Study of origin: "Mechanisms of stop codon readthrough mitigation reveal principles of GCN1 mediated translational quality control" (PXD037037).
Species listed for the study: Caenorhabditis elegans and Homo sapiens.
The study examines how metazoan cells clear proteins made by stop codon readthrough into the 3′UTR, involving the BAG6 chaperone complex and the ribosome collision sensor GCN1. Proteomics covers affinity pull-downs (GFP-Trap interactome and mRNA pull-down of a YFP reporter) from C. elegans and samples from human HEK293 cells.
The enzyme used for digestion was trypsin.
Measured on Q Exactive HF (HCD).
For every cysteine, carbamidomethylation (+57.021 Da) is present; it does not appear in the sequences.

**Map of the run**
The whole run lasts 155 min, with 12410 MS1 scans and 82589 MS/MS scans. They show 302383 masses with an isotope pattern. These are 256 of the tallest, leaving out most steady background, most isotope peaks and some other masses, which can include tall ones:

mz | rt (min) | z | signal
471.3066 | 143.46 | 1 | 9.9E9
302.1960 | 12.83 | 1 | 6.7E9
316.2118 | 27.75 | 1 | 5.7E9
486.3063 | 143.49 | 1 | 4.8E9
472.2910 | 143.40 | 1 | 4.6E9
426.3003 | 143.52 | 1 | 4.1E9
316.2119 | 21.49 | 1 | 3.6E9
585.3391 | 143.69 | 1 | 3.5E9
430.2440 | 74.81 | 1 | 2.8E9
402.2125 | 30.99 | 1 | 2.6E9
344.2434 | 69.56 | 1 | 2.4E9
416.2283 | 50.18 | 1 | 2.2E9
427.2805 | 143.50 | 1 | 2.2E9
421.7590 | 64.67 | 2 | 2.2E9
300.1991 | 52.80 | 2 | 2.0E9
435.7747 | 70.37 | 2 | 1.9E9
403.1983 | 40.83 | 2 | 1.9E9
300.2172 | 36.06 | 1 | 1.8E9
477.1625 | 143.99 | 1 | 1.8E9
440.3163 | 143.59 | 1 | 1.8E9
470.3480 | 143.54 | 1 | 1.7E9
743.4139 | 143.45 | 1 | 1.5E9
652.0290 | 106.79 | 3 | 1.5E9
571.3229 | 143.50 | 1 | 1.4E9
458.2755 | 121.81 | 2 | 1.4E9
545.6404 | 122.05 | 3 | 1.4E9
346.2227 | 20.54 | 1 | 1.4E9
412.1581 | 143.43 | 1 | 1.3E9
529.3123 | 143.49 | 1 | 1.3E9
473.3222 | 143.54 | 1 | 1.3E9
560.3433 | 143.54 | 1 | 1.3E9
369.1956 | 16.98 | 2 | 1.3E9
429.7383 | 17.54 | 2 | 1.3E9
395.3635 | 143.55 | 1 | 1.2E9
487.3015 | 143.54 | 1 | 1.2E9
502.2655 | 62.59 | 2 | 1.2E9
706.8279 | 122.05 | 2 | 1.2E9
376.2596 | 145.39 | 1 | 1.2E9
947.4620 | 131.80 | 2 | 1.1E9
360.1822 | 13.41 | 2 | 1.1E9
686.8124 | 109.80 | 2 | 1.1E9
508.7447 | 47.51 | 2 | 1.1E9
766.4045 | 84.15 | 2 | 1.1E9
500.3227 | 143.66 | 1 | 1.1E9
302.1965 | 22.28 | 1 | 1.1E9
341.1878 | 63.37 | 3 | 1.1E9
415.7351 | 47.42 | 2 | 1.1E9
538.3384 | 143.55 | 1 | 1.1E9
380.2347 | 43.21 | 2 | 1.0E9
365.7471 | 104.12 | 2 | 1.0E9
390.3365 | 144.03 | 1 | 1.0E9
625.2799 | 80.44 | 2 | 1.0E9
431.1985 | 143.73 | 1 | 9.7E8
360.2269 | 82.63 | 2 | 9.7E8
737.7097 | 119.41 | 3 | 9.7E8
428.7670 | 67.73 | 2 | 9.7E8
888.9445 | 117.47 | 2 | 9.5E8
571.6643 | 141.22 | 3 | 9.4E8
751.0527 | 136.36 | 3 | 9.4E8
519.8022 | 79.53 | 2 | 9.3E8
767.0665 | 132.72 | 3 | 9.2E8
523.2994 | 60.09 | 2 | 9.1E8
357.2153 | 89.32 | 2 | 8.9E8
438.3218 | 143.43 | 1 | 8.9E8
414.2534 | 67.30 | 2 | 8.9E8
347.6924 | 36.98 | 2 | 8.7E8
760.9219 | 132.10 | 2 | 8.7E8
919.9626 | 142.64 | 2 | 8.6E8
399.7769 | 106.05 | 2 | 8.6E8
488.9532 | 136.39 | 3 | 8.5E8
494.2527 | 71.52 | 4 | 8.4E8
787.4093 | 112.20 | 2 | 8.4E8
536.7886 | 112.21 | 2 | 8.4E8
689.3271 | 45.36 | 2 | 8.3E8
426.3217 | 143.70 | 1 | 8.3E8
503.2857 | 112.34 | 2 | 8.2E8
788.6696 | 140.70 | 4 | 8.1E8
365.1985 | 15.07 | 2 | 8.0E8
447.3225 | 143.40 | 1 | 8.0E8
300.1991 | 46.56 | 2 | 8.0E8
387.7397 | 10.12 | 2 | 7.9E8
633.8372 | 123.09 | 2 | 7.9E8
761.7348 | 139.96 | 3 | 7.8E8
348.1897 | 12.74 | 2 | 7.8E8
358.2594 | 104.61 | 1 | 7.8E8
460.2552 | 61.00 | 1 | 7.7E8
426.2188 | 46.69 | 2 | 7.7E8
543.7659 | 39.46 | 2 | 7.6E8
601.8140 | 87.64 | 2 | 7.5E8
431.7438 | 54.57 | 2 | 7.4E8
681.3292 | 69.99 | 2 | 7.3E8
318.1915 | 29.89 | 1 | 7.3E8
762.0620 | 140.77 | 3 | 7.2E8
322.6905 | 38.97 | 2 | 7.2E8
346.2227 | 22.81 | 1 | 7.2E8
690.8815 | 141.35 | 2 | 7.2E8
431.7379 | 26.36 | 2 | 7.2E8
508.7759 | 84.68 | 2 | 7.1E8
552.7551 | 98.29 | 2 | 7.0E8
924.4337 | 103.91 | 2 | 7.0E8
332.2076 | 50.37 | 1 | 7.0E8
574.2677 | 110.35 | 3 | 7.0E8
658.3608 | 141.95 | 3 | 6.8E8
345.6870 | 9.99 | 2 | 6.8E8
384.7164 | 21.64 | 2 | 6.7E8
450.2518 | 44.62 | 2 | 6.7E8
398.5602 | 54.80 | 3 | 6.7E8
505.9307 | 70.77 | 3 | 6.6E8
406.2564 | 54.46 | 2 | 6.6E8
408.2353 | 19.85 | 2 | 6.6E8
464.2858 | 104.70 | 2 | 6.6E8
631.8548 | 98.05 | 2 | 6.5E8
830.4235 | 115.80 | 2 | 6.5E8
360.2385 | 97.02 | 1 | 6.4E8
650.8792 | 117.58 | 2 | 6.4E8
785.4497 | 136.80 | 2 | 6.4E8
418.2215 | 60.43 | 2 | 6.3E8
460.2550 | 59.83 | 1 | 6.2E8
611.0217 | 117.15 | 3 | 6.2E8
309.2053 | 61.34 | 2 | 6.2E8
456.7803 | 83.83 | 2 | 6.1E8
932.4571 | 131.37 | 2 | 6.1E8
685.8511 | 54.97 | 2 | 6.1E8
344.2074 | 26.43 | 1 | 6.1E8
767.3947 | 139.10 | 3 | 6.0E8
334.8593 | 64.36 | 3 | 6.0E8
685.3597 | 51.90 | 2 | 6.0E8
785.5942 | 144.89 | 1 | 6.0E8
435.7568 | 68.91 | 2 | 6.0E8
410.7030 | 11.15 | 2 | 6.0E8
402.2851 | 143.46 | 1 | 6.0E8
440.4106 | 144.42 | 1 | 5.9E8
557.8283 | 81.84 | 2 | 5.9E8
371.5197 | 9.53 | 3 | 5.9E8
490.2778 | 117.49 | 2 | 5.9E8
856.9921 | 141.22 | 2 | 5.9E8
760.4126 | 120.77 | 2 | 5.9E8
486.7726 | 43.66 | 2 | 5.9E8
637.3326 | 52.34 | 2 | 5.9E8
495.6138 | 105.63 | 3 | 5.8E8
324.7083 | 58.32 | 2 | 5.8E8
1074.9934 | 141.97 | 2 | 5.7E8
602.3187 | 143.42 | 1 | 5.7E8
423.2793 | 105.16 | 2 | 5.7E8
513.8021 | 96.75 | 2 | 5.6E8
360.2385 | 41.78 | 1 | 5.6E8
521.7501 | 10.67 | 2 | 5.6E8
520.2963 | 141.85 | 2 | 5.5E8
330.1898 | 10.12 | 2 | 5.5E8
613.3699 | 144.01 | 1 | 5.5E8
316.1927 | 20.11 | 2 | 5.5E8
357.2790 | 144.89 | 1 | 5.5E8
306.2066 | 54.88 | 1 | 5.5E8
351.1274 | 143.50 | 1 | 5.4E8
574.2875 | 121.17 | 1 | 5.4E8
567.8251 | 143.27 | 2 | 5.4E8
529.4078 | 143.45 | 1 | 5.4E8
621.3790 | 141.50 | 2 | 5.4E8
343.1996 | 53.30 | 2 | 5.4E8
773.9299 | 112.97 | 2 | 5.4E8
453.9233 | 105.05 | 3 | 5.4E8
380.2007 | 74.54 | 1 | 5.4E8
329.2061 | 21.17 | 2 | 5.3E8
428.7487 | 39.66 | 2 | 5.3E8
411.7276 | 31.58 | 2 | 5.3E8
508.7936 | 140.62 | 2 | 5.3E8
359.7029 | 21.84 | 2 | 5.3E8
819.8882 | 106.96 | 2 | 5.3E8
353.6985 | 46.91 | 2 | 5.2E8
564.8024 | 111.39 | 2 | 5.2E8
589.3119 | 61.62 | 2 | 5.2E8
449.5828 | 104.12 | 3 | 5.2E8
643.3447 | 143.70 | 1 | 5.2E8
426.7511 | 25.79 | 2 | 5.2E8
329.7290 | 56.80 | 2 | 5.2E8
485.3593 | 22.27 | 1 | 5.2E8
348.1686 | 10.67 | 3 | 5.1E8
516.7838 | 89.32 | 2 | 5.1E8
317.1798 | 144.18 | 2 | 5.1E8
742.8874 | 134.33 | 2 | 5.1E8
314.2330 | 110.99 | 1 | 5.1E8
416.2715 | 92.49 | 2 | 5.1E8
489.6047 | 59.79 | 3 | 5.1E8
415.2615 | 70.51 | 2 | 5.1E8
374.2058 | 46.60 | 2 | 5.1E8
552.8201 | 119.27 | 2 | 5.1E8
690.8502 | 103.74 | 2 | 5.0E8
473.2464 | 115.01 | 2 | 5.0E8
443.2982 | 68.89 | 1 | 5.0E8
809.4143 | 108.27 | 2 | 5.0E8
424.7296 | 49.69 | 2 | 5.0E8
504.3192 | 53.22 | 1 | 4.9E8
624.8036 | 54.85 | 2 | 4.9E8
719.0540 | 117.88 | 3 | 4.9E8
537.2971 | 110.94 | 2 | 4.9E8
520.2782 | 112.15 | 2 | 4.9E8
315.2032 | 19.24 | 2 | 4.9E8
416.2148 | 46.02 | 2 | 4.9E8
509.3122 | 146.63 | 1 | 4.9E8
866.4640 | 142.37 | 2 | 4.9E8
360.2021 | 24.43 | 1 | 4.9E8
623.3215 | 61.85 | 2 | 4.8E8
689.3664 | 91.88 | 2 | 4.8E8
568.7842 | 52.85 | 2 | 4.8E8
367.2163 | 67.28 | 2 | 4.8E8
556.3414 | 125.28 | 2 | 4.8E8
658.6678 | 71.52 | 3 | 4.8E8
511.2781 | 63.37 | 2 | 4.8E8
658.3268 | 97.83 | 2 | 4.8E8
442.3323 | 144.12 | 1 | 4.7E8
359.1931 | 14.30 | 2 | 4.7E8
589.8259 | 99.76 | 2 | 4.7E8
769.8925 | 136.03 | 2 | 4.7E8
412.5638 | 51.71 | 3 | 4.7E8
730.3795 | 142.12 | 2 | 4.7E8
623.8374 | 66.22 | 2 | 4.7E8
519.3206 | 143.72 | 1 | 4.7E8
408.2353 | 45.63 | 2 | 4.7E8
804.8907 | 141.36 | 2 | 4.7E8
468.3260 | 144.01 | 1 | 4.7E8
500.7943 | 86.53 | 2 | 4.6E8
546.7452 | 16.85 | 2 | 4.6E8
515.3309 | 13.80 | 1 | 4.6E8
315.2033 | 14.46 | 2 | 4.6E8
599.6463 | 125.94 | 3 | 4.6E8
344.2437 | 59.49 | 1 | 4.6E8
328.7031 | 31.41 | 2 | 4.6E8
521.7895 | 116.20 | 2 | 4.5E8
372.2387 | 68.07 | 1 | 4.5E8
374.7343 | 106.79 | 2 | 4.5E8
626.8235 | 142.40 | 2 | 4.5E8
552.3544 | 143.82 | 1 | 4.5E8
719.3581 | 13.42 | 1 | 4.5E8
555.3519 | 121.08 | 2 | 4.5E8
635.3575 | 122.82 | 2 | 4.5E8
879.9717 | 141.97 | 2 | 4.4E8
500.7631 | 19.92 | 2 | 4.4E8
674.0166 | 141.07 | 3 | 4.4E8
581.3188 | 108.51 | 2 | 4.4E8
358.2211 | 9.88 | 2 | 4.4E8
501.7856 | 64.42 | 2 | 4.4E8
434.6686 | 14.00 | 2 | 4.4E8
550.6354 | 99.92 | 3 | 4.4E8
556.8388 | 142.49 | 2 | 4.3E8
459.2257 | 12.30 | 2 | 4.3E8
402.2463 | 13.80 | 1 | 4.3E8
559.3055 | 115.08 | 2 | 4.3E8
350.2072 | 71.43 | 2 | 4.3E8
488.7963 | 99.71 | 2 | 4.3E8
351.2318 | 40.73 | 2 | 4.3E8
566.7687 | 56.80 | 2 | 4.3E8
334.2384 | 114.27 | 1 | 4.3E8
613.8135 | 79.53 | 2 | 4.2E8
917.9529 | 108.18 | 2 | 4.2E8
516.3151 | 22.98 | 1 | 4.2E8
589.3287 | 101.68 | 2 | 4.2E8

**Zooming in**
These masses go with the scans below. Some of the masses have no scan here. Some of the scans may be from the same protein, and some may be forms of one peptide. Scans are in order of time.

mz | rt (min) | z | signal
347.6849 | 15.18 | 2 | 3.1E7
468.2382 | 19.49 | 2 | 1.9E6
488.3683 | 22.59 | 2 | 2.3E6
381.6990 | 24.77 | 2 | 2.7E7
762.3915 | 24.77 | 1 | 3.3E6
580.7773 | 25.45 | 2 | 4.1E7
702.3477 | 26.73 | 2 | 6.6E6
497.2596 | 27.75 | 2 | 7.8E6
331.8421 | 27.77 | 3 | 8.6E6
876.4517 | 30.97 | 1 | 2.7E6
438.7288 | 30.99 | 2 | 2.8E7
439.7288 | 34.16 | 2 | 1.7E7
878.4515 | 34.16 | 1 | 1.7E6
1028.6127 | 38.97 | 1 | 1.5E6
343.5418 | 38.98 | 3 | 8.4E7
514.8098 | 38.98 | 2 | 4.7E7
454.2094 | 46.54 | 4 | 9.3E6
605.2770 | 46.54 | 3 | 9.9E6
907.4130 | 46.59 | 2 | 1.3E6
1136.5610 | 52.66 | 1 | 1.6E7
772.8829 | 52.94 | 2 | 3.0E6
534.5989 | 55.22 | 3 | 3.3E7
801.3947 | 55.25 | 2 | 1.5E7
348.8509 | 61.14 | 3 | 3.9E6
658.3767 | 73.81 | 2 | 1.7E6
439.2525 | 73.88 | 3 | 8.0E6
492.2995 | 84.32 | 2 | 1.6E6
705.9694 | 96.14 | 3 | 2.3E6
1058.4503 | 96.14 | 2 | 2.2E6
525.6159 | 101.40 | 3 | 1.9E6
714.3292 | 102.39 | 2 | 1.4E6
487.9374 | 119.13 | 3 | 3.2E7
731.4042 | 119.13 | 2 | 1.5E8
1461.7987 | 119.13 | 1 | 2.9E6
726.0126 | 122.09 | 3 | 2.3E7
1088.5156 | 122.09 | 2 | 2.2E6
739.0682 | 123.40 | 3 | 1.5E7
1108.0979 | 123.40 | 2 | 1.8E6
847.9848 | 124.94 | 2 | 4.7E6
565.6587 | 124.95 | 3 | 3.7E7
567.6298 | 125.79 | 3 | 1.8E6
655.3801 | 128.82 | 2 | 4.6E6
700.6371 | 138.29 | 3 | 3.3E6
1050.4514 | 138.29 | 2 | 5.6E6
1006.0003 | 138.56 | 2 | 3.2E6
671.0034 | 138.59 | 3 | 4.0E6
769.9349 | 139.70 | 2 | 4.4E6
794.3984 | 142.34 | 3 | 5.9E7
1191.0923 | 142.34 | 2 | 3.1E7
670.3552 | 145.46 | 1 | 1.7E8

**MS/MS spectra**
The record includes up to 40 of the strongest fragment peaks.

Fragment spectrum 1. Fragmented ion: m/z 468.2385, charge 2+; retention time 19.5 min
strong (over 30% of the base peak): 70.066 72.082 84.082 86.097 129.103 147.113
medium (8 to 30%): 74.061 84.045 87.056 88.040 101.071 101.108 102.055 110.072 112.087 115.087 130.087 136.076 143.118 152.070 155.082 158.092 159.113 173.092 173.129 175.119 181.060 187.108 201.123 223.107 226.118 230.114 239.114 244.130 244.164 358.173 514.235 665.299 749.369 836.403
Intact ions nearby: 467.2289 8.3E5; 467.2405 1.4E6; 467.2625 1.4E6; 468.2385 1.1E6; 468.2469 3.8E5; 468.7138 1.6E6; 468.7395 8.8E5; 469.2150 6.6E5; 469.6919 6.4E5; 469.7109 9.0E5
Call: VSGETDLSK
Reliability: toss-up
Alternative assignments: VSEESGSLK (long shot)
More than one peptide fits the precursor and some of the fragments.
Ions assigned (best match): immonium V (72.082) | immonium L/I (86.097) | y1-H2O (129.103) | y1 (147.113) | immonium K-NH3 (84.082) | b3 (244.130) | y8 (836.403) | immonium E-H2O (84.045) | a2 (159.113) | immonium E (102.055) | y1-NH3 (130.087) | y7 (749.369) | b2 (187.108) | immonium T (74.061) | immonium D (88.040) | b3-H2O (226.118) | immonium K (101.108)

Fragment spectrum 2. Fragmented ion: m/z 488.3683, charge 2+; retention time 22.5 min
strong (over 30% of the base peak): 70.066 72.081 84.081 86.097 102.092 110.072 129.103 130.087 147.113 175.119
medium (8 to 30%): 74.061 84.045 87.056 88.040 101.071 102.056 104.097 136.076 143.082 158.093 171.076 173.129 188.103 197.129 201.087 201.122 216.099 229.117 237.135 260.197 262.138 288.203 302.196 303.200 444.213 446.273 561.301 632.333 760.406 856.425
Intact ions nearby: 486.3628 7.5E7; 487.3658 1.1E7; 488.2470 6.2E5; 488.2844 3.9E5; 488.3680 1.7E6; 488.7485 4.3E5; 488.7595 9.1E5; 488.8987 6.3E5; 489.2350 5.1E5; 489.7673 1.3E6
Call: no confident match

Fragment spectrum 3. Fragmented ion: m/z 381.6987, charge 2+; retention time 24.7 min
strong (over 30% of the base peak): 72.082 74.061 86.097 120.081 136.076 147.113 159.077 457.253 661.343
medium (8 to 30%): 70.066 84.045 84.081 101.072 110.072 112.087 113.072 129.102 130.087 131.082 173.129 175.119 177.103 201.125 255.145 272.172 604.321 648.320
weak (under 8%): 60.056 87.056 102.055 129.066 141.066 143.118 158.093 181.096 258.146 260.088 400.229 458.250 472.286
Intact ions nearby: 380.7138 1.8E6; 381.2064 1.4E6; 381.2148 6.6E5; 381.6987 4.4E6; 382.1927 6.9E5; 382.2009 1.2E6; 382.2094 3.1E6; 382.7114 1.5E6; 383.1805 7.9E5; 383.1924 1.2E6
Call: TGFGQPR
Reliability: near certain
Ions assigned: immonium F (120.081) | y4 (457.253) | a1 (74.061) | b2 (159.077) | y6 (661.343) | y1 (175.119) | a2 (131.082) | y5 (604.321) | y2 (272.172) | y2-NH3 (255.145) | immonium P (70.066) | immonium Q-NH3 (84.045) | immonium Q (101.072) | immonium R-NH3 (112.087) | y3 (400.229) | y1-NH3 (158.093) | b2-H2O (141.066)

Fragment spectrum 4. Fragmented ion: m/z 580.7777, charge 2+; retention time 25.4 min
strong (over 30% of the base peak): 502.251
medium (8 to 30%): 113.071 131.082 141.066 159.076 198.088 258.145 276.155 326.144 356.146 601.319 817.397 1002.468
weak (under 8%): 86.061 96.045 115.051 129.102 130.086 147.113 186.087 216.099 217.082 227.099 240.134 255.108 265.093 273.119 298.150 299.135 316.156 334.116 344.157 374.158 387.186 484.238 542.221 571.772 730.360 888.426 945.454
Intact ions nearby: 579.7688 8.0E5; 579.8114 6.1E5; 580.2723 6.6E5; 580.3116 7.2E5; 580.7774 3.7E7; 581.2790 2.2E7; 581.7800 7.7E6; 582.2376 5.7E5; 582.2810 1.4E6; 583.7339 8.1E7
Call: GTGGASEVPEEK
Reliability: near certain
Ions assigned: y4 (502.251) | a2 (131.082) | y7 (817.397) | y2 (276.155) | b2 (159.076) | b2-H2O (141.066) | y5 (601.319) | int(PEE) (356.146) | b3-H2O (198.088) | y2-H2O (258.145) | b5-H2O (326.144) | y10 (1002.468) | b4 (273.119) | y1 (147.113) | y6 (730.360) | int(SE) (217.082) | y4-H2O (484.238) | b3 (216.099) | b4-H2O (255.108) | int(GGA) (186.087) | y9 (945.454) | y8 (888.426) | y1-H2O (129.102) | y3-H2O (387.186) | int(GG) (115.051) | p-H2O^2 (571.772) | y1-NH3 (130.086) | b7-H2O (542.221) | b5 (344.157)

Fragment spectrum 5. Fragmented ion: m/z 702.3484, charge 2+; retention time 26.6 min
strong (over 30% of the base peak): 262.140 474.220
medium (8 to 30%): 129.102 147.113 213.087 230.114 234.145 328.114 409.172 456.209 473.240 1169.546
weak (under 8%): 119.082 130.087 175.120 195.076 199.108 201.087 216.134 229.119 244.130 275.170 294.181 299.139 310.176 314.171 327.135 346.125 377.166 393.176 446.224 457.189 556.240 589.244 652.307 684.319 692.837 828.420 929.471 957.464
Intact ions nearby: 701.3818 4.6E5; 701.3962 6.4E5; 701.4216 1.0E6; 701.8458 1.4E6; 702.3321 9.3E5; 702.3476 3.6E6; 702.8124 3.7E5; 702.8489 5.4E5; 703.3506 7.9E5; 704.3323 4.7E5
Call: unknown

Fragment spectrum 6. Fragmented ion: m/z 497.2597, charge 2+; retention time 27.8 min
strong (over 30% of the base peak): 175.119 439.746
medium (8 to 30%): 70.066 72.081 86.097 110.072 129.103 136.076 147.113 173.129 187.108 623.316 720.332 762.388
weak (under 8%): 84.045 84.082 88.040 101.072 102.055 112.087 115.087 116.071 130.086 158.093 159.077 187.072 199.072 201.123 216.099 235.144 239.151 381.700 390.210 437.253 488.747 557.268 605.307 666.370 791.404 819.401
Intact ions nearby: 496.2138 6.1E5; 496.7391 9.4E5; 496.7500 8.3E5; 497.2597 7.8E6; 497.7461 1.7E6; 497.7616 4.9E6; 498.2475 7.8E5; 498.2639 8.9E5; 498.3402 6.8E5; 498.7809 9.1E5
Call: DVRGEYVR
Reliability: near certain
Ions assigned: y7^2 (439.746) | y1 (175.119) | a2 (187.108) | immonium V (72.081) | y5 (623.316) | immonium Y (136.076) | y6-NH3 (762.388) | b6 (720.332) | y1-NH3 (158.093) | b5 (557.268) | immonium R-NH3 (112.087) | p-NH3^2 (488.747) | a7 (791.404) | y6^2 (390.210) | immonium E-H2O (84.045) | immonium E (102.055) | y6-NH3^2 (381.700) | y3 (437.253) | b7 (819.401) | int(GE) (187.072) | int(GE-CO) (159.077) | a1 (88.040) | y5-H2O (605.307)

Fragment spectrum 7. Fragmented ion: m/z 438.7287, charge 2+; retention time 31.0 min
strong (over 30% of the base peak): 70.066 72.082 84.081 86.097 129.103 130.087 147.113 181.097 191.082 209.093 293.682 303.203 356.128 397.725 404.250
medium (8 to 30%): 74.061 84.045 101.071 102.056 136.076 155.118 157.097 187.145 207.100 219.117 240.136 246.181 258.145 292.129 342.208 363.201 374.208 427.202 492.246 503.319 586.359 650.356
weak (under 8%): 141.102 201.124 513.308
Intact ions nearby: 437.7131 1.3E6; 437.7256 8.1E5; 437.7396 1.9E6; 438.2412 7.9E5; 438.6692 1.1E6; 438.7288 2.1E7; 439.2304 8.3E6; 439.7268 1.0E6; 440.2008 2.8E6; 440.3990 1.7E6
Call: EPM(ox)VTGVK
Reliability: near certain
Ions assigned: y1 (147.113) | b3-H2O (356.128) | y4 (404.250) | y1-H2O (129.103) | y1-NH3 (130.087) | immonium P (70.066) | immonium K-NH3 (84.081) | y3 (303.203) | b2-H2O (209.093) | immonium V (72.082) | y5 (503.319) | y6-CH4SO (586.359) | y7^2 (374.208) | a1 (102.056) | y6 (650.356) | y7-CH4SO^2 (342.208) | immonium T (74.061) | int(VTG) (258.145) | y2 (246.181) | immonium E-H2O (84.045) | int(GV) (157.097) | int(VTG-H2O) (240.136) | int(VT) (201.124)

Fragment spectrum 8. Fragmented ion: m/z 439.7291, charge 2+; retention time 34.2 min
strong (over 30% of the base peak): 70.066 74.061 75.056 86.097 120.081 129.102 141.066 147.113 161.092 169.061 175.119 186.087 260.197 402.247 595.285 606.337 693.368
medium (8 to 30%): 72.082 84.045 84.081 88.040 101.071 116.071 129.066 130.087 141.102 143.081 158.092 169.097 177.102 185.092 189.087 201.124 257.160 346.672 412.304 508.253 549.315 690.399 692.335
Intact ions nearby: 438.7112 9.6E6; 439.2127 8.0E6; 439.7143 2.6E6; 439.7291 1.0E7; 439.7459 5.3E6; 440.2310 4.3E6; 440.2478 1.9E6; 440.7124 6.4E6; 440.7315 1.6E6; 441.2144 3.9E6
Call: GQSGFGAVR
Reliability: near certain
Ions assigned: y7 (693.368) | b2 (186.087) | b2-NH3 (169.061) | y1 (175.119) | y4 (402.247) | y6 (606.337) | immonium F (120.081) | immonium V (72.082) | y5 (549.315) | immonium Q-NH3 (84.045) | y2-NH3 (257.160) | immonium Q (101.071) | a2 (158.092)

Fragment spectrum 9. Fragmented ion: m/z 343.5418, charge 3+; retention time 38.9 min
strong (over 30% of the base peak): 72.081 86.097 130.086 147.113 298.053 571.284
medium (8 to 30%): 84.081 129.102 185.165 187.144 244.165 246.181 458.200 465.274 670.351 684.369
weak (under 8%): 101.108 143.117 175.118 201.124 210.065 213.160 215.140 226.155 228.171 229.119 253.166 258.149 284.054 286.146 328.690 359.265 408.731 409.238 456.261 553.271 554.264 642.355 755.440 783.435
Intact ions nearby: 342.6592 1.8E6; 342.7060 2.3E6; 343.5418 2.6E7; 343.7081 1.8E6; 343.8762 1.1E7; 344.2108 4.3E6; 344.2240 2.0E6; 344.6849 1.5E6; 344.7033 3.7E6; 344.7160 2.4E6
Call: VIREGDIVK
Reliability: near certain
Ions assigned: immonium V (72.081) | immonium L/I (86.097) | y1 (147.113) | y1-NH3 (130.086) | y1-H2O (129.102) | immonium K-NH3 (84.081) | y8^2 (465.274) | a2 (185.165) | int(REGD) (458.200) | y2 (246.181) | b6 (670.351) | a7 (755.440) | b7 (783.435) | y7^2 (408.731) | y3 (359.265) | a6 (642.355) | int(DI-CO) (201.124) | b2 (213.160) | int(DI) (229.119) | immonium K (101.108) | y2-H2O (228.171)

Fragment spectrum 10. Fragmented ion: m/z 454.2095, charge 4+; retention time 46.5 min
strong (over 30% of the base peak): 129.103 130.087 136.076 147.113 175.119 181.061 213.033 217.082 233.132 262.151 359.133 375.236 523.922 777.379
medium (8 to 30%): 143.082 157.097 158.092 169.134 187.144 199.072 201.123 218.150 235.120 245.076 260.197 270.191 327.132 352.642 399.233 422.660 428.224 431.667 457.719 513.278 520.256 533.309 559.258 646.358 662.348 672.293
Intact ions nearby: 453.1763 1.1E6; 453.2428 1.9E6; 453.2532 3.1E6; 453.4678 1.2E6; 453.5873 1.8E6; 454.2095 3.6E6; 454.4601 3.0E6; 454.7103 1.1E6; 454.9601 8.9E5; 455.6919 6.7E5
Call: DEVRGDMPHDEGTLSR
Reliability: near certain
Ions assigned: y3 (375.236) | y2 (262.151) | y1 (175.119) | a2 (217.082) | y7 (777.379) | y14^3 (523.922) | y5 (533.309) | int(VRGD) (428.224) | b6 (672.293) | y6 (662.348) | b2 (245.076) | y8^2 (457.719) | y1-NH3 (158.092)

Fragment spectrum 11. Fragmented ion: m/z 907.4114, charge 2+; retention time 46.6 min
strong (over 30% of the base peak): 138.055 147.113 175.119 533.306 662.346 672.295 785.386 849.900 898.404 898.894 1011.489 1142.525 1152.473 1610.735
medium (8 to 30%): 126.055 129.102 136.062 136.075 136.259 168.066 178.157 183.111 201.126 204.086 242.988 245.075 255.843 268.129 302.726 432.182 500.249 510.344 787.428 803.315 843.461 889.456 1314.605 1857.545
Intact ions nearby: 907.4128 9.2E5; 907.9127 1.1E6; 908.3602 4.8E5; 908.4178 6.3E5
The same neutral mass as scan 10, in a different charge state and at about the same time. Shared peaks include scan 10's b2, b6, y1, y5 and y6.
Call: DEVRGDMPHDEGTLSR
Reliability: near certain
Ions assigned: y14^2 (785.386) | y6 (662.346) | y15^2 (849.900) | y1 (175.119) | b6 (672.295) | p-NH3^2 (898.894) | y10 (1142.525) | b10 (1152.473) | p-H2O^2 (898.404) | y9 (1011.489) | y5 (533.306) | b2 (245.075) | b4 (500.249)

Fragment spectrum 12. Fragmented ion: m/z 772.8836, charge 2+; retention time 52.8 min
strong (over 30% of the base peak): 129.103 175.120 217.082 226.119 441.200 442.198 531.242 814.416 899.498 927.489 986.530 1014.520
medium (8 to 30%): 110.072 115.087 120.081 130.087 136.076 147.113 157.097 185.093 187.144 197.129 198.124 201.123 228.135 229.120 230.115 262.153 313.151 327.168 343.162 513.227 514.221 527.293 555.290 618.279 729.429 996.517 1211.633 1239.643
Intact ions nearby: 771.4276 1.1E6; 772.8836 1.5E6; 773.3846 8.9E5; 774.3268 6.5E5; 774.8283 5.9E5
Call: TIREEGQISPQTDA
Reliability: very likely
Ions assigned: int(PQTD) (442.198) | b9 (1014.520) | y5 (531.242) | a8 (899.498) | a9 (986.530) | b8 (927.489) | b7 (814.416) | int(PQT) (327.168) | y5-H2O (513.227) | b9-H2O (996.517) | b11 (1239.643) | y5-NH3 (514.221) | y6 (618.279) | b2-H2O (197.129) | a2 (187.144) | int(SPQ) (313.151)

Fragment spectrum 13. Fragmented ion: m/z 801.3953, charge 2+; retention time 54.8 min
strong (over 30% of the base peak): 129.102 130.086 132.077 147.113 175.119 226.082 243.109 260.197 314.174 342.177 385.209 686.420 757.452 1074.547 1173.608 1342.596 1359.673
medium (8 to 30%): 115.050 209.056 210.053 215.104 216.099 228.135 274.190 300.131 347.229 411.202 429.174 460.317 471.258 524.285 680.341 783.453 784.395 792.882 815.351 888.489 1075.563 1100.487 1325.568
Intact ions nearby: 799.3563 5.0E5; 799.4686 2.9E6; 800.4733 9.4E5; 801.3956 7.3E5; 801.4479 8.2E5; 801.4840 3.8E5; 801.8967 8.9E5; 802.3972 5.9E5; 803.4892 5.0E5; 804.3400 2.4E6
Call: NQGEVGEIREDDLK
Reliability: near certain
Ions assigned: b2 (243.109) | y1 (147.113) | y2 (260.197) | y12 (1359.673) | b12 (1342.596) | y9 (1074.547) | y1-H2O (129.102) | b2-NH3 (226.082) | y1-NH3 (130.086) | y10 (1173.608) | b4 (429.174) | p-NH3^2 (792.882) | b3 (300.131) | y12^2 (680.341) | b12-NH3 (1325.568) | y7 (888.489)

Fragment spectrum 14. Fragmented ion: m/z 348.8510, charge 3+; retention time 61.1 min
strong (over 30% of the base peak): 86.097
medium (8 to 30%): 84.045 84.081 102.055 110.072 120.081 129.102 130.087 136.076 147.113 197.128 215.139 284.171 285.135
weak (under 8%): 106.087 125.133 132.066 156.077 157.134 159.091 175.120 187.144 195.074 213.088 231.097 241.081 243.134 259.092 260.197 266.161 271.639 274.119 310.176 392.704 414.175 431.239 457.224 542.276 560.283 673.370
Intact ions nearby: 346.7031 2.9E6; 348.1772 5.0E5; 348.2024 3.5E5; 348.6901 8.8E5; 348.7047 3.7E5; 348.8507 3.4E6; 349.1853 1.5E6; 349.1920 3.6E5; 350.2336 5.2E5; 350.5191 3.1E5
Call: LEELEFHK
Reliability: near certain
Ions assigned: immonium L/I (86.097) | y1 (147.113) | immonium E (102.055) | immonium H (110.072) | y1-H2O (129.102) | immonium F (120.081) | immonium K-NH3 (84.081) | a2 (215.139) | y1-NH3 (130.087) | immonium E-H2O (84.045) | y2 (284.171) | int(FH) (285.135) | b2 (243.134) | y3 (431.239) | y4 (560.283) | int(EE-CO) (231.097) | y2-H2O (266.161) | int(EE-H2O) (241.081) | int(EFH) (414.175) | y5 (673.370) | y4-H2O^2 (271.639) | y4-H2O (542.276) | int(EE) (259.092) | y6-H2O^2 (392.704) | y7-H2O^2 (457.224)

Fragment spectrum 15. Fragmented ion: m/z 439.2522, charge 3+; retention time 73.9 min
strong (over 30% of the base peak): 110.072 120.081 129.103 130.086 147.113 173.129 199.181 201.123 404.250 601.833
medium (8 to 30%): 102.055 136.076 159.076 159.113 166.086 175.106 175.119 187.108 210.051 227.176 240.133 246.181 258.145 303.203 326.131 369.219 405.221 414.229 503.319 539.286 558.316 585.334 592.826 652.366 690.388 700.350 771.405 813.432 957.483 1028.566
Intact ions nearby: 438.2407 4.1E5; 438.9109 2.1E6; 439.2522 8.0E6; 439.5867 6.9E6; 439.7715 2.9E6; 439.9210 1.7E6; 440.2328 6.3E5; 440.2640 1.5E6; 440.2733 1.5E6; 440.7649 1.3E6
Relative to scan 7, this peptide measures about 439.29 Da heavier. Shared peaks include scan 7's y1, y2, y3, y4 and y5.
Call: LSVREPMVTGVK
Reliability: near certain
Ions assigned: y11^2 (601.833) | y1 (147.113) | y1-NH3 (130.086) | y1-H2O (129.103) | a2 (173.129) | y4 (404.250) | b2 (201.123) | y3 (303.203) | y10^2 (558.316) | int(SV-CO) (159.113) | y5 (503.319) | y2 (246.181) | b7 (813.432) | y11-H2O^2 (592.826) | b5 (585.334) | int(TG) (159.076) | int(VTG-H2O) (240.133) | int(VTG) (258.145) | immonium E (102.055) | int(SV) (187.108)

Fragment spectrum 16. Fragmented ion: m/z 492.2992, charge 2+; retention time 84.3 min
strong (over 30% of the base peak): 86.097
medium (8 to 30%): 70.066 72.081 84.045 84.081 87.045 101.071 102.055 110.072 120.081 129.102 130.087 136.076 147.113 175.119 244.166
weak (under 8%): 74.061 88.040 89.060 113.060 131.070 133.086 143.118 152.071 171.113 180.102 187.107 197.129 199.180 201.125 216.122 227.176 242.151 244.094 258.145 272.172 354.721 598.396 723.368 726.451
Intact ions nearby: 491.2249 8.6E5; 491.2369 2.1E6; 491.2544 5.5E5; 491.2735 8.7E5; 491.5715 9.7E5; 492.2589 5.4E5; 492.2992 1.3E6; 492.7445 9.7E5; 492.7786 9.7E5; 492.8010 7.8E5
Call: SGIQLLQPK
Reliability: toss-up
Ions assigned: immonium L/I (86.097) | y1 (147.113) | y1-H2O (129.102) | immonium K-NH3 (84.081) | y2 (244.166) | immonium Q (101.071) | immonium P (70.066) | immonium Q-NH3 (84.045) | y1-NH3 (130.087) | b3 (258.145) | y6 (726.451) | y5 (598.396)

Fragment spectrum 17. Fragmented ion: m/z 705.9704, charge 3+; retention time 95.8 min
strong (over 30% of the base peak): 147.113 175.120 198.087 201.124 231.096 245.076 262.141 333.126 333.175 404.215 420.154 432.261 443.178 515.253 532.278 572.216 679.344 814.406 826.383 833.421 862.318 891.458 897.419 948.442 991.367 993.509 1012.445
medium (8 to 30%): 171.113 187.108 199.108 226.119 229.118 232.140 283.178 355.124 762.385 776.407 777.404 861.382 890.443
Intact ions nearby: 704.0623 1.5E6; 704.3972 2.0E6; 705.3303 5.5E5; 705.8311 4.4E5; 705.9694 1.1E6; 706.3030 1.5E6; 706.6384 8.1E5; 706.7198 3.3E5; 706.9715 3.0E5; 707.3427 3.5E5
Call: M(ox)GQSPTEDELDAM(ox)FQAADK
Reliability: near certain
Ions assigned: y6 (679.344) | y4 (404.215) | y1 (147.113) | y9 (1012.445) | b4 (420.154) | int(ED) (245.076) | y9-CH4SO (948.442) | y3 (333.175) | b9 (991.367) | y7 (826.383) | y2 (262.141) | int(PTED) (443.178) | b3 (333.126) | y8-CH4SO (833.421) | int(LD-CO) (201.124) | int(TE) (231.096) | y8 (897.419) | b8 (862.318) | y5 (532.278) | y5-NH3 (515.253) | int(PT-CO) (171.113) | y7-CH4SO (762.385) | int(LD) (229.118) | int(PT) (199.108)

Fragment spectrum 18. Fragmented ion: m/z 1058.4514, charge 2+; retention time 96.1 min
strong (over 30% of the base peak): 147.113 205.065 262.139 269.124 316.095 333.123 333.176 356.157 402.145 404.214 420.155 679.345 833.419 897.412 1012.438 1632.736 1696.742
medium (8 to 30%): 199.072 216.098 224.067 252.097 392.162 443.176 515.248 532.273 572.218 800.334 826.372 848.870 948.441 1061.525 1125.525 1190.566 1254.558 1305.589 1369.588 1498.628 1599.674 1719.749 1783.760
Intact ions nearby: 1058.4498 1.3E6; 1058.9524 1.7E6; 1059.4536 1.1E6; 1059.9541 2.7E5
The same neutral mass as scan 17, at another charge and at about the same time. Recurring here: scan 17's y2, y3, y4, y5, y6, y7, y8 and y9.
Call: M(ox)GQSPTEDELDAM(ox)FQAADK
Reliability: near certain
Ions assigned: b3 (333.123) | y4 (404.214) | y15-CH4SO (1632.736) | y15 (1696.742) | b4 (420.155) | y3 (333.176) | b2 (205.065) | y6 (679.345) | b3-CH4SO (269.124) | y8 (897.412) | y9 (1012.438) | y2 (262.139) | b4-H2O (402.145) | b4-CH4SO (356.157) | y1 (147.113) | b3-NH3 (316.095) | y8-CH4SO (833.419) | y12 (1369.588) | int(PTED) (443.176) | y10 (1125.525) | int(QS) (216.098) | y9-CH4SO (948.441) | y5 (532.273) | y12-CH4SO (1305.589) | y16 (1783.760) | a4 (392.162) | int(PTEDE) (572.218) | y7 (826.372) | y14^2 (800.334) | y11-CH4SO (1190.566) | y15^2 (848.870) | y10-CH4SO (1061.525) | y13 (1498.628) | y5-NH3 (515.248) | y11 (1254.558) | y14 (1599.674)

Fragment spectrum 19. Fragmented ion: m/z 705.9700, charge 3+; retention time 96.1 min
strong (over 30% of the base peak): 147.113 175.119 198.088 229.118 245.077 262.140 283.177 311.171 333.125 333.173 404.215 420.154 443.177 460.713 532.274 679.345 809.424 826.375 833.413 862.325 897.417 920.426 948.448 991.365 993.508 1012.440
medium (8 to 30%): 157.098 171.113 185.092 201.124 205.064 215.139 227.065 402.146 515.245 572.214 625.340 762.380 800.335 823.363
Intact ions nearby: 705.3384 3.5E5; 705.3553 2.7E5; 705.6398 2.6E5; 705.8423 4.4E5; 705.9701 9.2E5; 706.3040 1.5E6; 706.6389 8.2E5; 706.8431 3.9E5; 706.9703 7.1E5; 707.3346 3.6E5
The same neutral mass as scan 18, at another charge and at about the same time. Shared peaks include that scan's y3, y4, y5, y6, y7, y8, y9 and y14^2.
Call: M(ox)GQSPTEDELDAM(ox)FQAADK
Reliability: near certain
Ions assigned: y6 (679.345) | y4 (404.215) | b4 (420.154) | y1 (147.113) | int(ED) (245.077) | y9 (1012.440) | y2 (262.140) | y9-CH4SO (948.448) | b3 (333.125) | y3 (333.173) | y8 (897.417) | int(PTED) (443.177) | b9 (991.365) | y5 (532.274) | int(LD) (229.118) | y8-CH4SO (833.413) | y7 (826.375) | b8 (862.325) | y5-NH3 (515.245) | int(SP) (185.092) | y7-CH4SO (762.380) | b4-H2O (402.146) | int(SP-CO) (157.098) | b2 (205.064) | int(ED-H2O) (227.065) | y14^2 (800.335) | int(LD-CO) (201.124)

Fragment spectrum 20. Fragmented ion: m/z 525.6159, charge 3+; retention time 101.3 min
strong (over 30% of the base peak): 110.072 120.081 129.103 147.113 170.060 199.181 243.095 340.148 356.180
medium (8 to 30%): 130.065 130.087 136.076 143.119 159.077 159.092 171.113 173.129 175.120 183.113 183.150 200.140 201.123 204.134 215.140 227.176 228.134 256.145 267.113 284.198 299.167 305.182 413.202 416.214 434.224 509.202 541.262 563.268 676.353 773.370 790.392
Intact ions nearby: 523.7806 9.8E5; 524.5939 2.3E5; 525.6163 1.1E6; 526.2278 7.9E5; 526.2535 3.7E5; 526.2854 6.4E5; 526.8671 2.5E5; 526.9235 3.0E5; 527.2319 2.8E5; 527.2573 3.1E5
Call: ILGTETGINLEETGK
Reliability: near certain
Ions assigned: y1-H2O (129.103) | a2 (199.181) | y1 (147.113) | y3 (305.182) | y5 (563.268) | y1-NH3 (130.087) | y2 (204.134) | y4 (434.224) | y7 (790.392) | y6 (676.353) | b3 (284.198) | y4-H2O (416.214) | y7-NH3 (773.370) | b2 (227.176)

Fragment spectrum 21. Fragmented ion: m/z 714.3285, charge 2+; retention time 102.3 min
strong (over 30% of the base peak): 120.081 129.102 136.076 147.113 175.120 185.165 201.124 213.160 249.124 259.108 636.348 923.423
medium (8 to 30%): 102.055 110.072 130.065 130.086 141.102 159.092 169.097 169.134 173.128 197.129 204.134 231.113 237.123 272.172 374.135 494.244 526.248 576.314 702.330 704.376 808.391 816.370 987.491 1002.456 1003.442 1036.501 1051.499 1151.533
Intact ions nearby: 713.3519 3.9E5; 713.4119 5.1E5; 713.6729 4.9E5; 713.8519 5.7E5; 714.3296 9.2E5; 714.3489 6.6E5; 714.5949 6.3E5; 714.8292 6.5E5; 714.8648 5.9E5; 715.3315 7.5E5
Call: EFDLN(deam)GDGYIQR
Reliability: near certain
Ions assigned: immonium Y (136.076) | y8 (923.423) | immonium F (120.081) | y1 (175.120) | y5 (636.348) | a2 (249.124) | b2-H2O (259.108) | b3-H2O (374.135) | y7 (808.391) | a1 (102.055) | y9 (1036.501) | y10 (1151.533)

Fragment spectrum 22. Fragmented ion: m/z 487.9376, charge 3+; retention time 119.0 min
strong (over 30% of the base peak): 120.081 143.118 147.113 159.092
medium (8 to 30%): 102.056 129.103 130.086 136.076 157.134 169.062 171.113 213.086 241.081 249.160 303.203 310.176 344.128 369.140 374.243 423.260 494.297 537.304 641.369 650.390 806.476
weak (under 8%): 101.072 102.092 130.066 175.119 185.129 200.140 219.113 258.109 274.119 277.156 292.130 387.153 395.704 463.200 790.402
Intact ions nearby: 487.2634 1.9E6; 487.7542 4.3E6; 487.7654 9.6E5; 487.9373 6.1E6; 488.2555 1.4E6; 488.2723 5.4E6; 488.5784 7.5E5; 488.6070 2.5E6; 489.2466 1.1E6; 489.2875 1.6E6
Call: GIEEQVGVIYAGVK
Reliability: near certain
Ions assigned: a2 (143.118) | y1 (147.113) | y1-H2O (129.103) | y5 (537.304) | y6 (650.390) | immonium Y (136.076) | y1-NH3 (130.086) | y4 (374.243) | b2 (171.113) | int(EEQ-H2O) (369.140) | y3 (303.203) | y8 (806.476) | immonium E (102.056) | immonium Q (101.072) | int(EEQ) (387.153) | int(YAG) (292.130)

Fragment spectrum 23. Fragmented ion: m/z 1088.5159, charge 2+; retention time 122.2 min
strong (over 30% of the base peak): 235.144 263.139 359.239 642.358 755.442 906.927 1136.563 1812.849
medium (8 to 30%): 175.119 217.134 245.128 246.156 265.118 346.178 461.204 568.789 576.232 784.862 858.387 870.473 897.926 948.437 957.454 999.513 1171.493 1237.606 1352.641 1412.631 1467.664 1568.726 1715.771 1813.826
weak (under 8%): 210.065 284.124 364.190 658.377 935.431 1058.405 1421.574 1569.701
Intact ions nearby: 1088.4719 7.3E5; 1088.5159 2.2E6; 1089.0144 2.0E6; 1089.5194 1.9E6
Call: VYTPFTDDTHEDLPADIAR
Reliability: near certain
Ions assigned: y16^2 (906.927) | y6 (642.358) | b2 (263.139) | y3 (359.239) | y7 (755.442) | a2 (235.144) | y10 (1136.563) | y16 (1812.849) | y17^2 (957.454) | y16-H2O^2 (897.926) | y1 (175.119) | y9 (999.513) | y11 (1237.606) | y14 (1568.726) | y17-H2O^2 (948.437) | y12 (1352.641) | y8 (870.473) | y14^2 (784.862) | int(PFTDD) (576.232) | y13 (1467.664) | y15 (1715.771) | b2-H2O (245.128) | int(PFTD) (461.204) | b3-H2O (346.178) | y10^2 (568.789) | y15^2 (858.387) | y2 (246.156) | int(YT) (265.118) | int(PAD) (284.124) | b12 (1421.574) | b3 (364.190)

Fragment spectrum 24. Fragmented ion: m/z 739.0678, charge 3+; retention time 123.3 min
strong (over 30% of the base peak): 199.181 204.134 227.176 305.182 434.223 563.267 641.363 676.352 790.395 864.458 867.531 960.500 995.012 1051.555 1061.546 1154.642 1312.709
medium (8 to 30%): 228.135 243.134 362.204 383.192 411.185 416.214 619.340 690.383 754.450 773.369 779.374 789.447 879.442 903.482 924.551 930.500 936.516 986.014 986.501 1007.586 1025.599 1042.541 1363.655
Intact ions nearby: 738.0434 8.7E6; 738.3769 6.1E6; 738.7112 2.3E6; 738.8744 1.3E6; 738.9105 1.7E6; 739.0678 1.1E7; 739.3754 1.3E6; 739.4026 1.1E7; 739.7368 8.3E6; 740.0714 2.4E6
Relative to scan 20, this peptide measures about 640.36 Da heavier. The peaks in common include that scan's b2, y2, y3, y4, y5, y6 and y7. Moved by the same mass: scan 20's b3 to 924.551 (b8 here).
Call: ILEERILGTETGINLEETGK
Reliability: near certain
Ions assigned: a2 (199.181) | y7 (790.395) | y18^2 (995.012) | y3 (305.182) | y9 (960.500) | y5 (563.267) | b12 (1312.709) | b2 (227.176) | y10 (1061.546) | y6 (676.352) | y4 (434.223) | y2 (204.134) | y19^2 (1051.555) | b7 (867.531) | b10 (1154.642) | b5 (641.363) | b6 (754.450) | y18-H2O^2 (986.014) | y8 (903.482) | b8 (924.551) | int(IN) (228.135) | b9 (1025.599) | y4-H2O (416.214) | y18-NH3^2 (986.501) | b9-H2O (1007.586) | y7-NH3 (773.369) | b11-H2O^2 (619.340) | int(LE) (243.134) | y19-H2O^2 (1042.541)

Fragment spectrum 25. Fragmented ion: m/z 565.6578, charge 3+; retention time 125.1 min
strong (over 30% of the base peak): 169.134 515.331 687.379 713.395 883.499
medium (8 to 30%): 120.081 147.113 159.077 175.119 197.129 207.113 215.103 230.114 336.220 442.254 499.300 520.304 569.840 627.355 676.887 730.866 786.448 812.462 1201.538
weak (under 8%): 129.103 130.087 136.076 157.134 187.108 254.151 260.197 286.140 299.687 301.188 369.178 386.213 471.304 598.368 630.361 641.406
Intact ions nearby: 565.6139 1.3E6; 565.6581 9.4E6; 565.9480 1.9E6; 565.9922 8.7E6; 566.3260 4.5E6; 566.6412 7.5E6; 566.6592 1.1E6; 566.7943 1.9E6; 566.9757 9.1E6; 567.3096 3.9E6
Call: RTGAIVDVPVGDGLLGR
Reliability: near certain
Ions assigned: b7 (713.395) | y7 (687.379) | y9 (883.499) | int(VP-CO) (169.134) | y5 (515.331) | b8 (812.462) | y8 (786.448) | b5 (499.300) | int(TGA) (230.114) | y9^2 (442.254) | int(TG) (159.077) | int(VD) (215.103) | int(VP) (197.129) | y1 (175.119) | b4 (386.213) | int(PVGD) (369.178) | int(VD-CO) (187.108) | y6 (630.361) | b6 (598.368) | a5 (471.304) | int(DGL) (286.140) | int(PVG) (254.151) | b6^2 (299.687)

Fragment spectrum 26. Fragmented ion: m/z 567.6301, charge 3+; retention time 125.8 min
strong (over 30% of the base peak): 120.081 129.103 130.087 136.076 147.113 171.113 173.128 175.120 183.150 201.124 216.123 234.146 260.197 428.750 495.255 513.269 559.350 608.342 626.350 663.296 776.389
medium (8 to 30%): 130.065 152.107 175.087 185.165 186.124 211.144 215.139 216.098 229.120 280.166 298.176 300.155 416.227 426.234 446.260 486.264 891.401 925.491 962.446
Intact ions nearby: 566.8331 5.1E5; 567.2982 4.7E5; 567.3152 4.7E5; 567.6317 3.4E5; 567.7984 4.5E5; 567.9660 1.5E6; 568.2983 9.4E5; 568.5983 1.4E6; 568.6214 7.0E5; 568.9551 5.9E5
Call: PISQSLLADLGNEESK
Reliability: near certain
Ions assigned: y6 (663.296) | y1 (147.113) | y1-H2O (129.103) | y1-NH3 (130.087) | int(IS) (201.124) | a2 (183.150) | b5 (513.269) | y2 (234.146) | int(LG) (171.113) | b6 (626.350) | int(IS-CO) (173.128) | b5-H2O (495.255) | b6-H2O (608.342) | y7 (776.389) | y8 (891.401) | int(LAD) (300.155) | b3-H2O (280.166) | b2 (211.144) | b4 (426.234) | b9 (925.491) | int(DL) (229.120) | b3 (298.176) | int(SQ) (216.098) | y9 (962.446)

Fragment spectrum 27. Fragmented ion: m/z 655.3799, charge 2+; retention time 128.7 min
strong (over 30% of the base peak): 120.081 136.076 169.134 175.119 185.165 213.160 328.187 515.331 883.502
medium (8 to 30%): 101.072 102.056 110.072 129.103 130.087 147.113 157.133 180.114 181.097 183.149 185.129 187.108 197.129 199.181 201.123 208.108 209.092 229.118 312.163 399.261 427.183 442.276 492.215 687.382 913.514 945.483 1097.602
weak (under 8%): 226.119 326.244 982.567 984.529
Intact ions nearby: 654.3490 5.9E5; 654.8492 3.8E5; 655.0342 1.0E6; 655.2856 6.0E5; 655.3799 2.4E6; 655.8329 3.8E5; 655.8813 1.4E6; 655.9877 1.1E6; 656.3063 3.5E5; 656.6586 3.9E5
Compared with scan 25, the neutral mass is about 385.21 Da lighter. The peaks in common include that scan's y1, y5, y7 and y9. Shifted by that mass: scan 25's b6 to 213.160 (b2 here), b7 to 328.187 (b3 here).
Call: IVDVPVGDGLLGR
Reliability: near certain
Ions assigned: y9 (883.502) | b3 (328.187) | a2 (185.165) | b2 (213.160) | int(VP-CO) (169.134) | y5 (515.331) | y1 (175.119) | y11 (1097.602) | int(VP) (197.129) | y7 (687.382) | y10 (982.567)

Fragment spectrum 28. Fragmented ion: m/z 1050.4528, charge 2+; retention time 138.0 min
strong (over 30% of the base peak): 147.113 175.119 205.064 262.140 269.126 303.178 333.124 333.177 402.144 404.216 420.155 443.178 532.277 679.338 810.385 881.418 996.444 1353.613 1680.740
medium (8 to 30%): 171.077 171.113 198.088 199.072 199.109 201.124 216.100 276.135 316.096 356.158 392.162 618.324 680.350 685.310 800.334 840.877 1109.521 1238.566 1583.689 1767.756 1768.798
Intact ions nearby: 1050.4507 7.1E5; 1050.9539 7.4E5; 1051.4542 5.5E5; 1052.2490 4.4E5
Compared with scan 19, this peptide measures about 16.00 Da lighter. Recurring here: scan 19's b3, b4, y1, y2, y3, y4, y5 and y6. Shifted by that mass: that scan's y7 to 810.385, y8 to 881.418, y9 to 996.444.
Call: M(ox)GQSPTEDELDAMFQAADK
Reliability: near certain
Ions assigned: b3 (333.124) | y15 (1680.740) | y4 (404.216) | y6 (679.338) | b4 (420.155) | y3 (333.177) | y5 (532.277) | y9 (996.444) | y1 (147.113) | b3-CH4SO (269.126) | y8 (881.418) | y7 (810.385) | y12 (1353.613) | y2 (262.140) | b2 (205.064) | b4-H2O (402.144) | int(PTED) (443.178) | y10 (1109.521) | b3-NH3 (316.096) | int(QS) (216.100) | int(FQ) (276.135) | int(PT) (199.109) | y16 (1767.756) | int(QS-H2O) (198.088) | b4-CH4SO (356.158) | y15^2 (840.877) | y14 (1583.689) | int(PT-CO) (171.113) | y11 (1238.566) | a4 (392.162)

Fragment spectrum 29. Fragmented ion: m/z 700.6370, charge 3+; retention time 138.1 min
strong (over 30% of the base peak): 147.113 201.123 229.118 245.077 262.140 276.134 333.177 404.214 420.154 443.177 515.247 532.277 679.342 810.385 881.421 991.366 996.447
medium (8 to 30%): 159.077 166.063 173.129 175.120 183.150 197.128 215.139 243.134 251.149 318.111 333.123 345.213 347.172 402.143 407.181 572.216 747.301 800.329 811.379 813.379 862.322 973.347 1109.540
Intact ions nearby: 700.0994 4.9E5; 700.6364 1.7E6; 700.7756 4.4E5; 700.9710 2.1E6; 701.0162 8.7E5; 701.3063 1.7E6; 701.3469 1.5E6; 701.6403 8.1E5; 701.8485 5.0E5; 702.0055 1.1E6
Same neutral mass as scan 28, in a different charge state and at about the same time. Recurring here: that scan's y3, y4, y5, y6, y7, y8, y9 and y10.
Call: M(ox)GQSPTEDELDAMFQAADK
Reliability: near certain
Ions assigned: y6 (679.342) | y4 (404.214) | y9 (996.447) | y1 (147.113) | y7 (810.385) | int(LD) (229.118) | int(ED) (245.077) | int(LD-CO) (201.123) | b4 (420.154) | y8 (881.421) | y3 (333.177) | int(FQ) (276.134) | y2 (262.140) | int(PTED) (443.177) | b9 (991.366) | y5 (532.277) | y5-NH3 (515.247) | b3 (333.123) | b8 (862.322) | int(PTEDE) (572.216) | int(DAM) (318.111) | y10 (1109.540) | int(EL-CO) (215.139) | b4-H2O (402.143) | int(FQA) (347.172) | int(EL) (243.134) | b7 (747.301)

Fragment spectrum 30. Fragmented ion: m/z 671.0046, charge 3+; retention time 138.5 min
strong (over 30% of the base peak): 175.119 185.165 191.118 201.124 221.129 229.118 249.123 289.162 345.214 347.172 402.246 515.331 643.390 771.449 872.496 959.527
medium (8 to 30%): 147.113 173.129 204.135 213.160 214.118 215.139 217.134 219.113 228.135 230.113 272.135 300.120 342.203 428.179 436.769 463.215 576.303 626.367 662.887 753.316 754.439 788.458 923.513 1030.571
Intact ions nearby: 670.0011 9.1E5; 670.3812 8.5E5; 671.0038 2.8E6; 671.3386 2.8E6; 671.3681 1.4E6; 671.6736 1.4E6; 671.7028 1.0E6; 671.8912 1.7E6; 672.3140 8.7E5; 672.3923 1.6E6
Call: FAQFGSDLDASTQQLLNR
Reliability: near certain
Ions assigned: y5 (643.390) | y3 (402.246) | y4 (515.331) | y1 (175.119) | b3 (347.172) | y2 (289.162) | y6 (771.449) | y7 (872.496) | y8 (959.527) | int(DL) (229.118) | a2 (191.118) | int(DL-CO) (201.124) | b2 (219.113) | y2-NH3 (272.135) | int(LN) (228.135) | y9 (1030.571) | y5-NH3 (626.367) | int(TQ) (230.113) | b7 (753.316)

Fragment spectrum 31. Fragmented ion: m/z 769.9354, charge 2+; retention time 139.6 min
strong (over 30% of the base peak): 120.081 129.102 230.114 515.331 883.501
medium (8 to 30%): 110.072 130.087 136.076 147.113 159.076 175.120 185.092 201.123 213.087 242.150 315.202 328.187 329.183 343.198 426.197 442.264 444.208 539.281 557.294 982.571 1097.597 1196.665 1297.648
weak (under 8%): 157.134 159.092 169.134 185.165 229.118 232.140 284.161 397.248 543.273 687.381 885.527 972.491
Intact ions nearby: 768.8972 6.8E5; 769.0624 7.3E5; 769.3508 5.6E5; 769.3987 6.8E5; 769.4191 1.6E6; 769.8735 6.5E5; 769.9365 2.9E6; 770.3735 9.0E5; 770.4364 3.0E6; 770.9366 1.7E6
Compared with scan 25, the neutral mass is about 156.10 Da lighter. Shared peaks include that scan's y1, y5, y7 and y9. Shifted by that mass: scan 25's b4 to 230.114 (b3 here), b5 to 343.198 (b4 here), b6 to 442.264 (b5 here), b7 to 557.294 (b6 here).
Call: TGAIVDVPVGDGLLGR
Reliability: near certain
Ions assigned: y9 (883.501) | b3 (230.114) | y5 (515.331) | a4 (315.202) | b4 (343.198) | y11 (1097.597) | b2 (159.076) | y10 (982.571) | y12 (1196.665) | b6 (557.294) | int(IVD) (328.187) | b5 (442.264) | y1 (175.120) | b6-H2O (539.281) | int(PVGDG) (426.197) | int(GAI) (242.150) | y7 (687.381) | y2 (232.140)

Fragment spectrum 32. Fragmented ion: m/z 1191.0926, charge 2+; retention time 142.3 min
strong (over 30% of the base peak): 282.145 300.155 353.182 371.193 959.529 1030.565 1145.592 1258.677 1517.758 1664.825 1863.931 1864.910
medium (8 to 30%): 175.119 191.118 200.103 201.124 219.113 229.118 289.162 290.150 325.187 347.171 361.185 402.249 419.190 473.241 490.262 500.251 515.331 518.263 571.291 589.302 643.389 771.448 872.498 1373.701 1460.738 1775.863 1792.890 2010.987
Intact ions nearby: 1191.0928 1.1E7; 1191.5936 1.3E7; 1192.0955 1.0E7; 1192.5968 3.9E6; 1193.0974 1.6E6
Relative to scan 30, this peptide measures about 370.18 Da heavier. The peaks in common include that scan's y2, y3, y4, y5, y6, y7, y8 and y9. Moved by the same mass: scan 30's b2 to 589.302 (b6 here).
Call: EVAAFAQFGSDLDASTQQLLNR
Reliability: near certain
Ions assigned: y14 (1517.758) | y15 (1664.825) | y9 (1030.565) | b3-H2O (282.145) | b3 (300.155) | y17 (1863.931) | b4-H2O (353.182) | y11 (1258.677) | y10 (1145.592) | b4 (371.193) | y8 (959.529) | y2 (289.162) | y16 (1792.890) | y3 (402.249) | int(AAF) (290.150) | y13 (1460.738) | y16-NH3 (1775.863) | int(AF) (219.113) | y12 (1373.701) | b5-H2O (500.251) | y4 (515.331) | int(FAQ) (347.171) | b2 (229.118) | y1 (175.119) | a2 (201.124) | y5 (643.389) | y7 (872.498) | b5 (518.263) | y18 (2010.987) | y6 (771.448) | int(AAFA) (361.185) | b6 (589.302) | int(AQ) (200.103) | b6-H2O (571.291) | int(AF-CO) (191.118)

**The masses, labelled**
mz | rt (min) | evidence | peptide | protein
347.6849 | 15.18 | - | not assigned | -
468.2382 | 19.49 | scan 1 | VSGETDLSK (only a guess) | -
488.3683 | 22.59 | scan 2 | not assigned | -
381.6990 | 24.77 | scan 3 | TGFGQPR | clik-1
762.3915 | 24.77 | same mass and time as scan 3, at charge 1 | TGFGQPR | clik-1
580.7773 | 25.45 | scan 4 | GTGGASEVPEEK | clik-1
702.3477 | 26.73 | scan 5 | not assigned | -
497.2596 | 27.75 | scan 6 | DVRGEYVR | clik-1
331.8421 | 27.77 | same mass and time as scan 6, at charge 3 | DVRGEYVR | clik-1
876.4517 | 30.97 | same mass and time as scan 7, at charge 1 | EPM(ox)VTGVK | atp-1
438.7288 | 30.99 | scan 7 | EPM(ox)VTGVK | atp-1
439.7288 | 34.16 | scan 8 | GQSGFGAVR | clik-1
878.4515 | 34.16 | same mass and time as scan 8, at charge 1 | GQSGFGAVR | clik-1
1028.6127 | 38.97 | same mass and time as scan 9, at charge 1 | VIREGDIVK | atp-1
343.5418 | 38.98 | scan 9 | VIREGDIVK | atp-1
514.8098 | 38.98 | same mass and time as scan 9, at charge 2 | VIREGDIVK | atp-1
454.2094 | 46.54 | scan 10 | DEVRGDMPHDEGTLSR | clik-1
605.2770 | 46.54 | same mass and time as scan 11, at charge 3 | DEVRGDMPHDEGTLSR | clik-1
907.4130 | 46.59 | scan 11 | DEVRGDMPHDEGTLSR | clik-1
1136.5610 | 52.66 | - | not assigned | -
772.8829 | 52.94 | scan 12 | TIREEGQISPQTDA | atp-1
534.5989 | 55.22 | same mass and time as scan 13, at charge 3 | NQGEVGEIREDDLK | cal-5
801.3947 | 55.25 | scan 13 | NQGEVGEIREDDLK | cal-5
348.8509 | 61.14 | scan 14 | LEELEFHK | RING-type domain-containing protein (P91483)
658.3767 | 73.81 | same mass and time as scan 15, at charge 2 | LSVREPMVTGVK | atp-1
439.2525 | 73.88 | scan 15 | LSVREPMVTGVK | atp-1
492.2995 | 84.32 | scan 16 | SGIQLLQPK (uncertain) | hum-4, if the peptide is right
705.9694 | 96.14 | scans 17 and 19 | M(ox)GQSPTEDELDAM(ox)FQAADK | cal-5
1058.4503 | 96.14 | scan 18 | M(ox)GQSPTEDELDAM(ox)FQAADK | cal-5
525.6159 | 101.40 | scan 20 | ILGTETGINLEETGK | atp-1
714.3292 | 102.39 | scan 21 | EFDLN(deam)GDGYIQR | cal-5
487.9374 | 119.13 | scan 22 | GIEEQVGVIYAGVK | atp-1
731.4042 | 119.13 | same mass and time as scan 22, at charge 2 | GIEEQVGVIYAGVK | atp-1
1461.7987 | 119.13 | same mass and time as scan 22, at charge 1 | GIEEQVGVIYAGVK | atp-1
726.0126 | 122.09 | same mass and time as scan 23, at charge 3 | VYTPFTDDTHEDLPADIAR | clik-1
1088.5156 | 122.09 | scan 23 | VYTPFTDDTHEDLPADIAR | clik-1
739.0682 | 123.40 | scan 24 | ILEERILGTETGINLEETGK | atp-1
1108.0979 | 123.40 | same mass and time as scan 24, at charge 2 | ILEERILGTETGINLEETGK | atp-1
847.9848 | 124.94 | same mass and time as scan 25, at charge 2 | RTGAIVDVPVGDGLLGR | atp-1
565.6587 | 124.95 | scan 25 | RTGAIVDVPVGDGLLGR | atp-1
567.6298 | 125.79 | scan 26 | PISQSLLADLGNEESK | hum-4
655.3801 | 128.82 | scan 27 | IVDVPVGDGLLGR | atp-1
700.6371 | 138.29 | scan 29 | M(ox)GQSPTEDELDAMFQAADK | cal-5
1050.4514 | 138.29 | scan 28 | M(ox)GQSPTEDELDAMFQAADK | cal-5
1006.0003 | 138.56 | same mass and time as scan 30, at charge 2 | FAQFGSDLDASTQQLLNR | atp-1
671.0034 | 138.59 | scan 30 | FAQFGSDLDASTQQLLNR | atp-1
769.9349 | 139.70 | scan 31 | TGAIVDVPVGDGLLGR | atp-1
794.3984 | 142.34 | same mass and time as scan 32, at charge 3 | EVAAFAQFGSDLDASTQQLLNR | atp-1
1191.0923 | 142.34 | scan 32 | EVAAFAQFGSDLDASTQQLLNR | atp-1
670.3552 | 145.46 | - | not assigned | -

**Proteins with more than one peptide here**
- Scans 3, 4, 6, 8, 10, 11 and 23: 6 peptides of Calponin-like protein OV9M (clik-1, Q23050). These scans cover residues 166-174, 182-193, 271-286, 341-347, 349-367 and 396-403 of its 406 residues.
- Scans 7, 9, 12, 15, 20, 22, 24, 25, 27, 30, 31 and 32: 12 peptides of ATP synthase subunit alpha, mitochondrial (atp-1, Q9XXK1). These scans cover residues 39-58, 109-134, 168-179, 427-448, 465-478 and 510-523 of its 538 residues.
- Scans 13, 17, 18, 19, 21, 28 and 29: 3 peptides of EF-hand domain-containing protein (cal-5, Q18136). These scans cover residues 11-24, 29-40 and 50-68 of its 156 residues.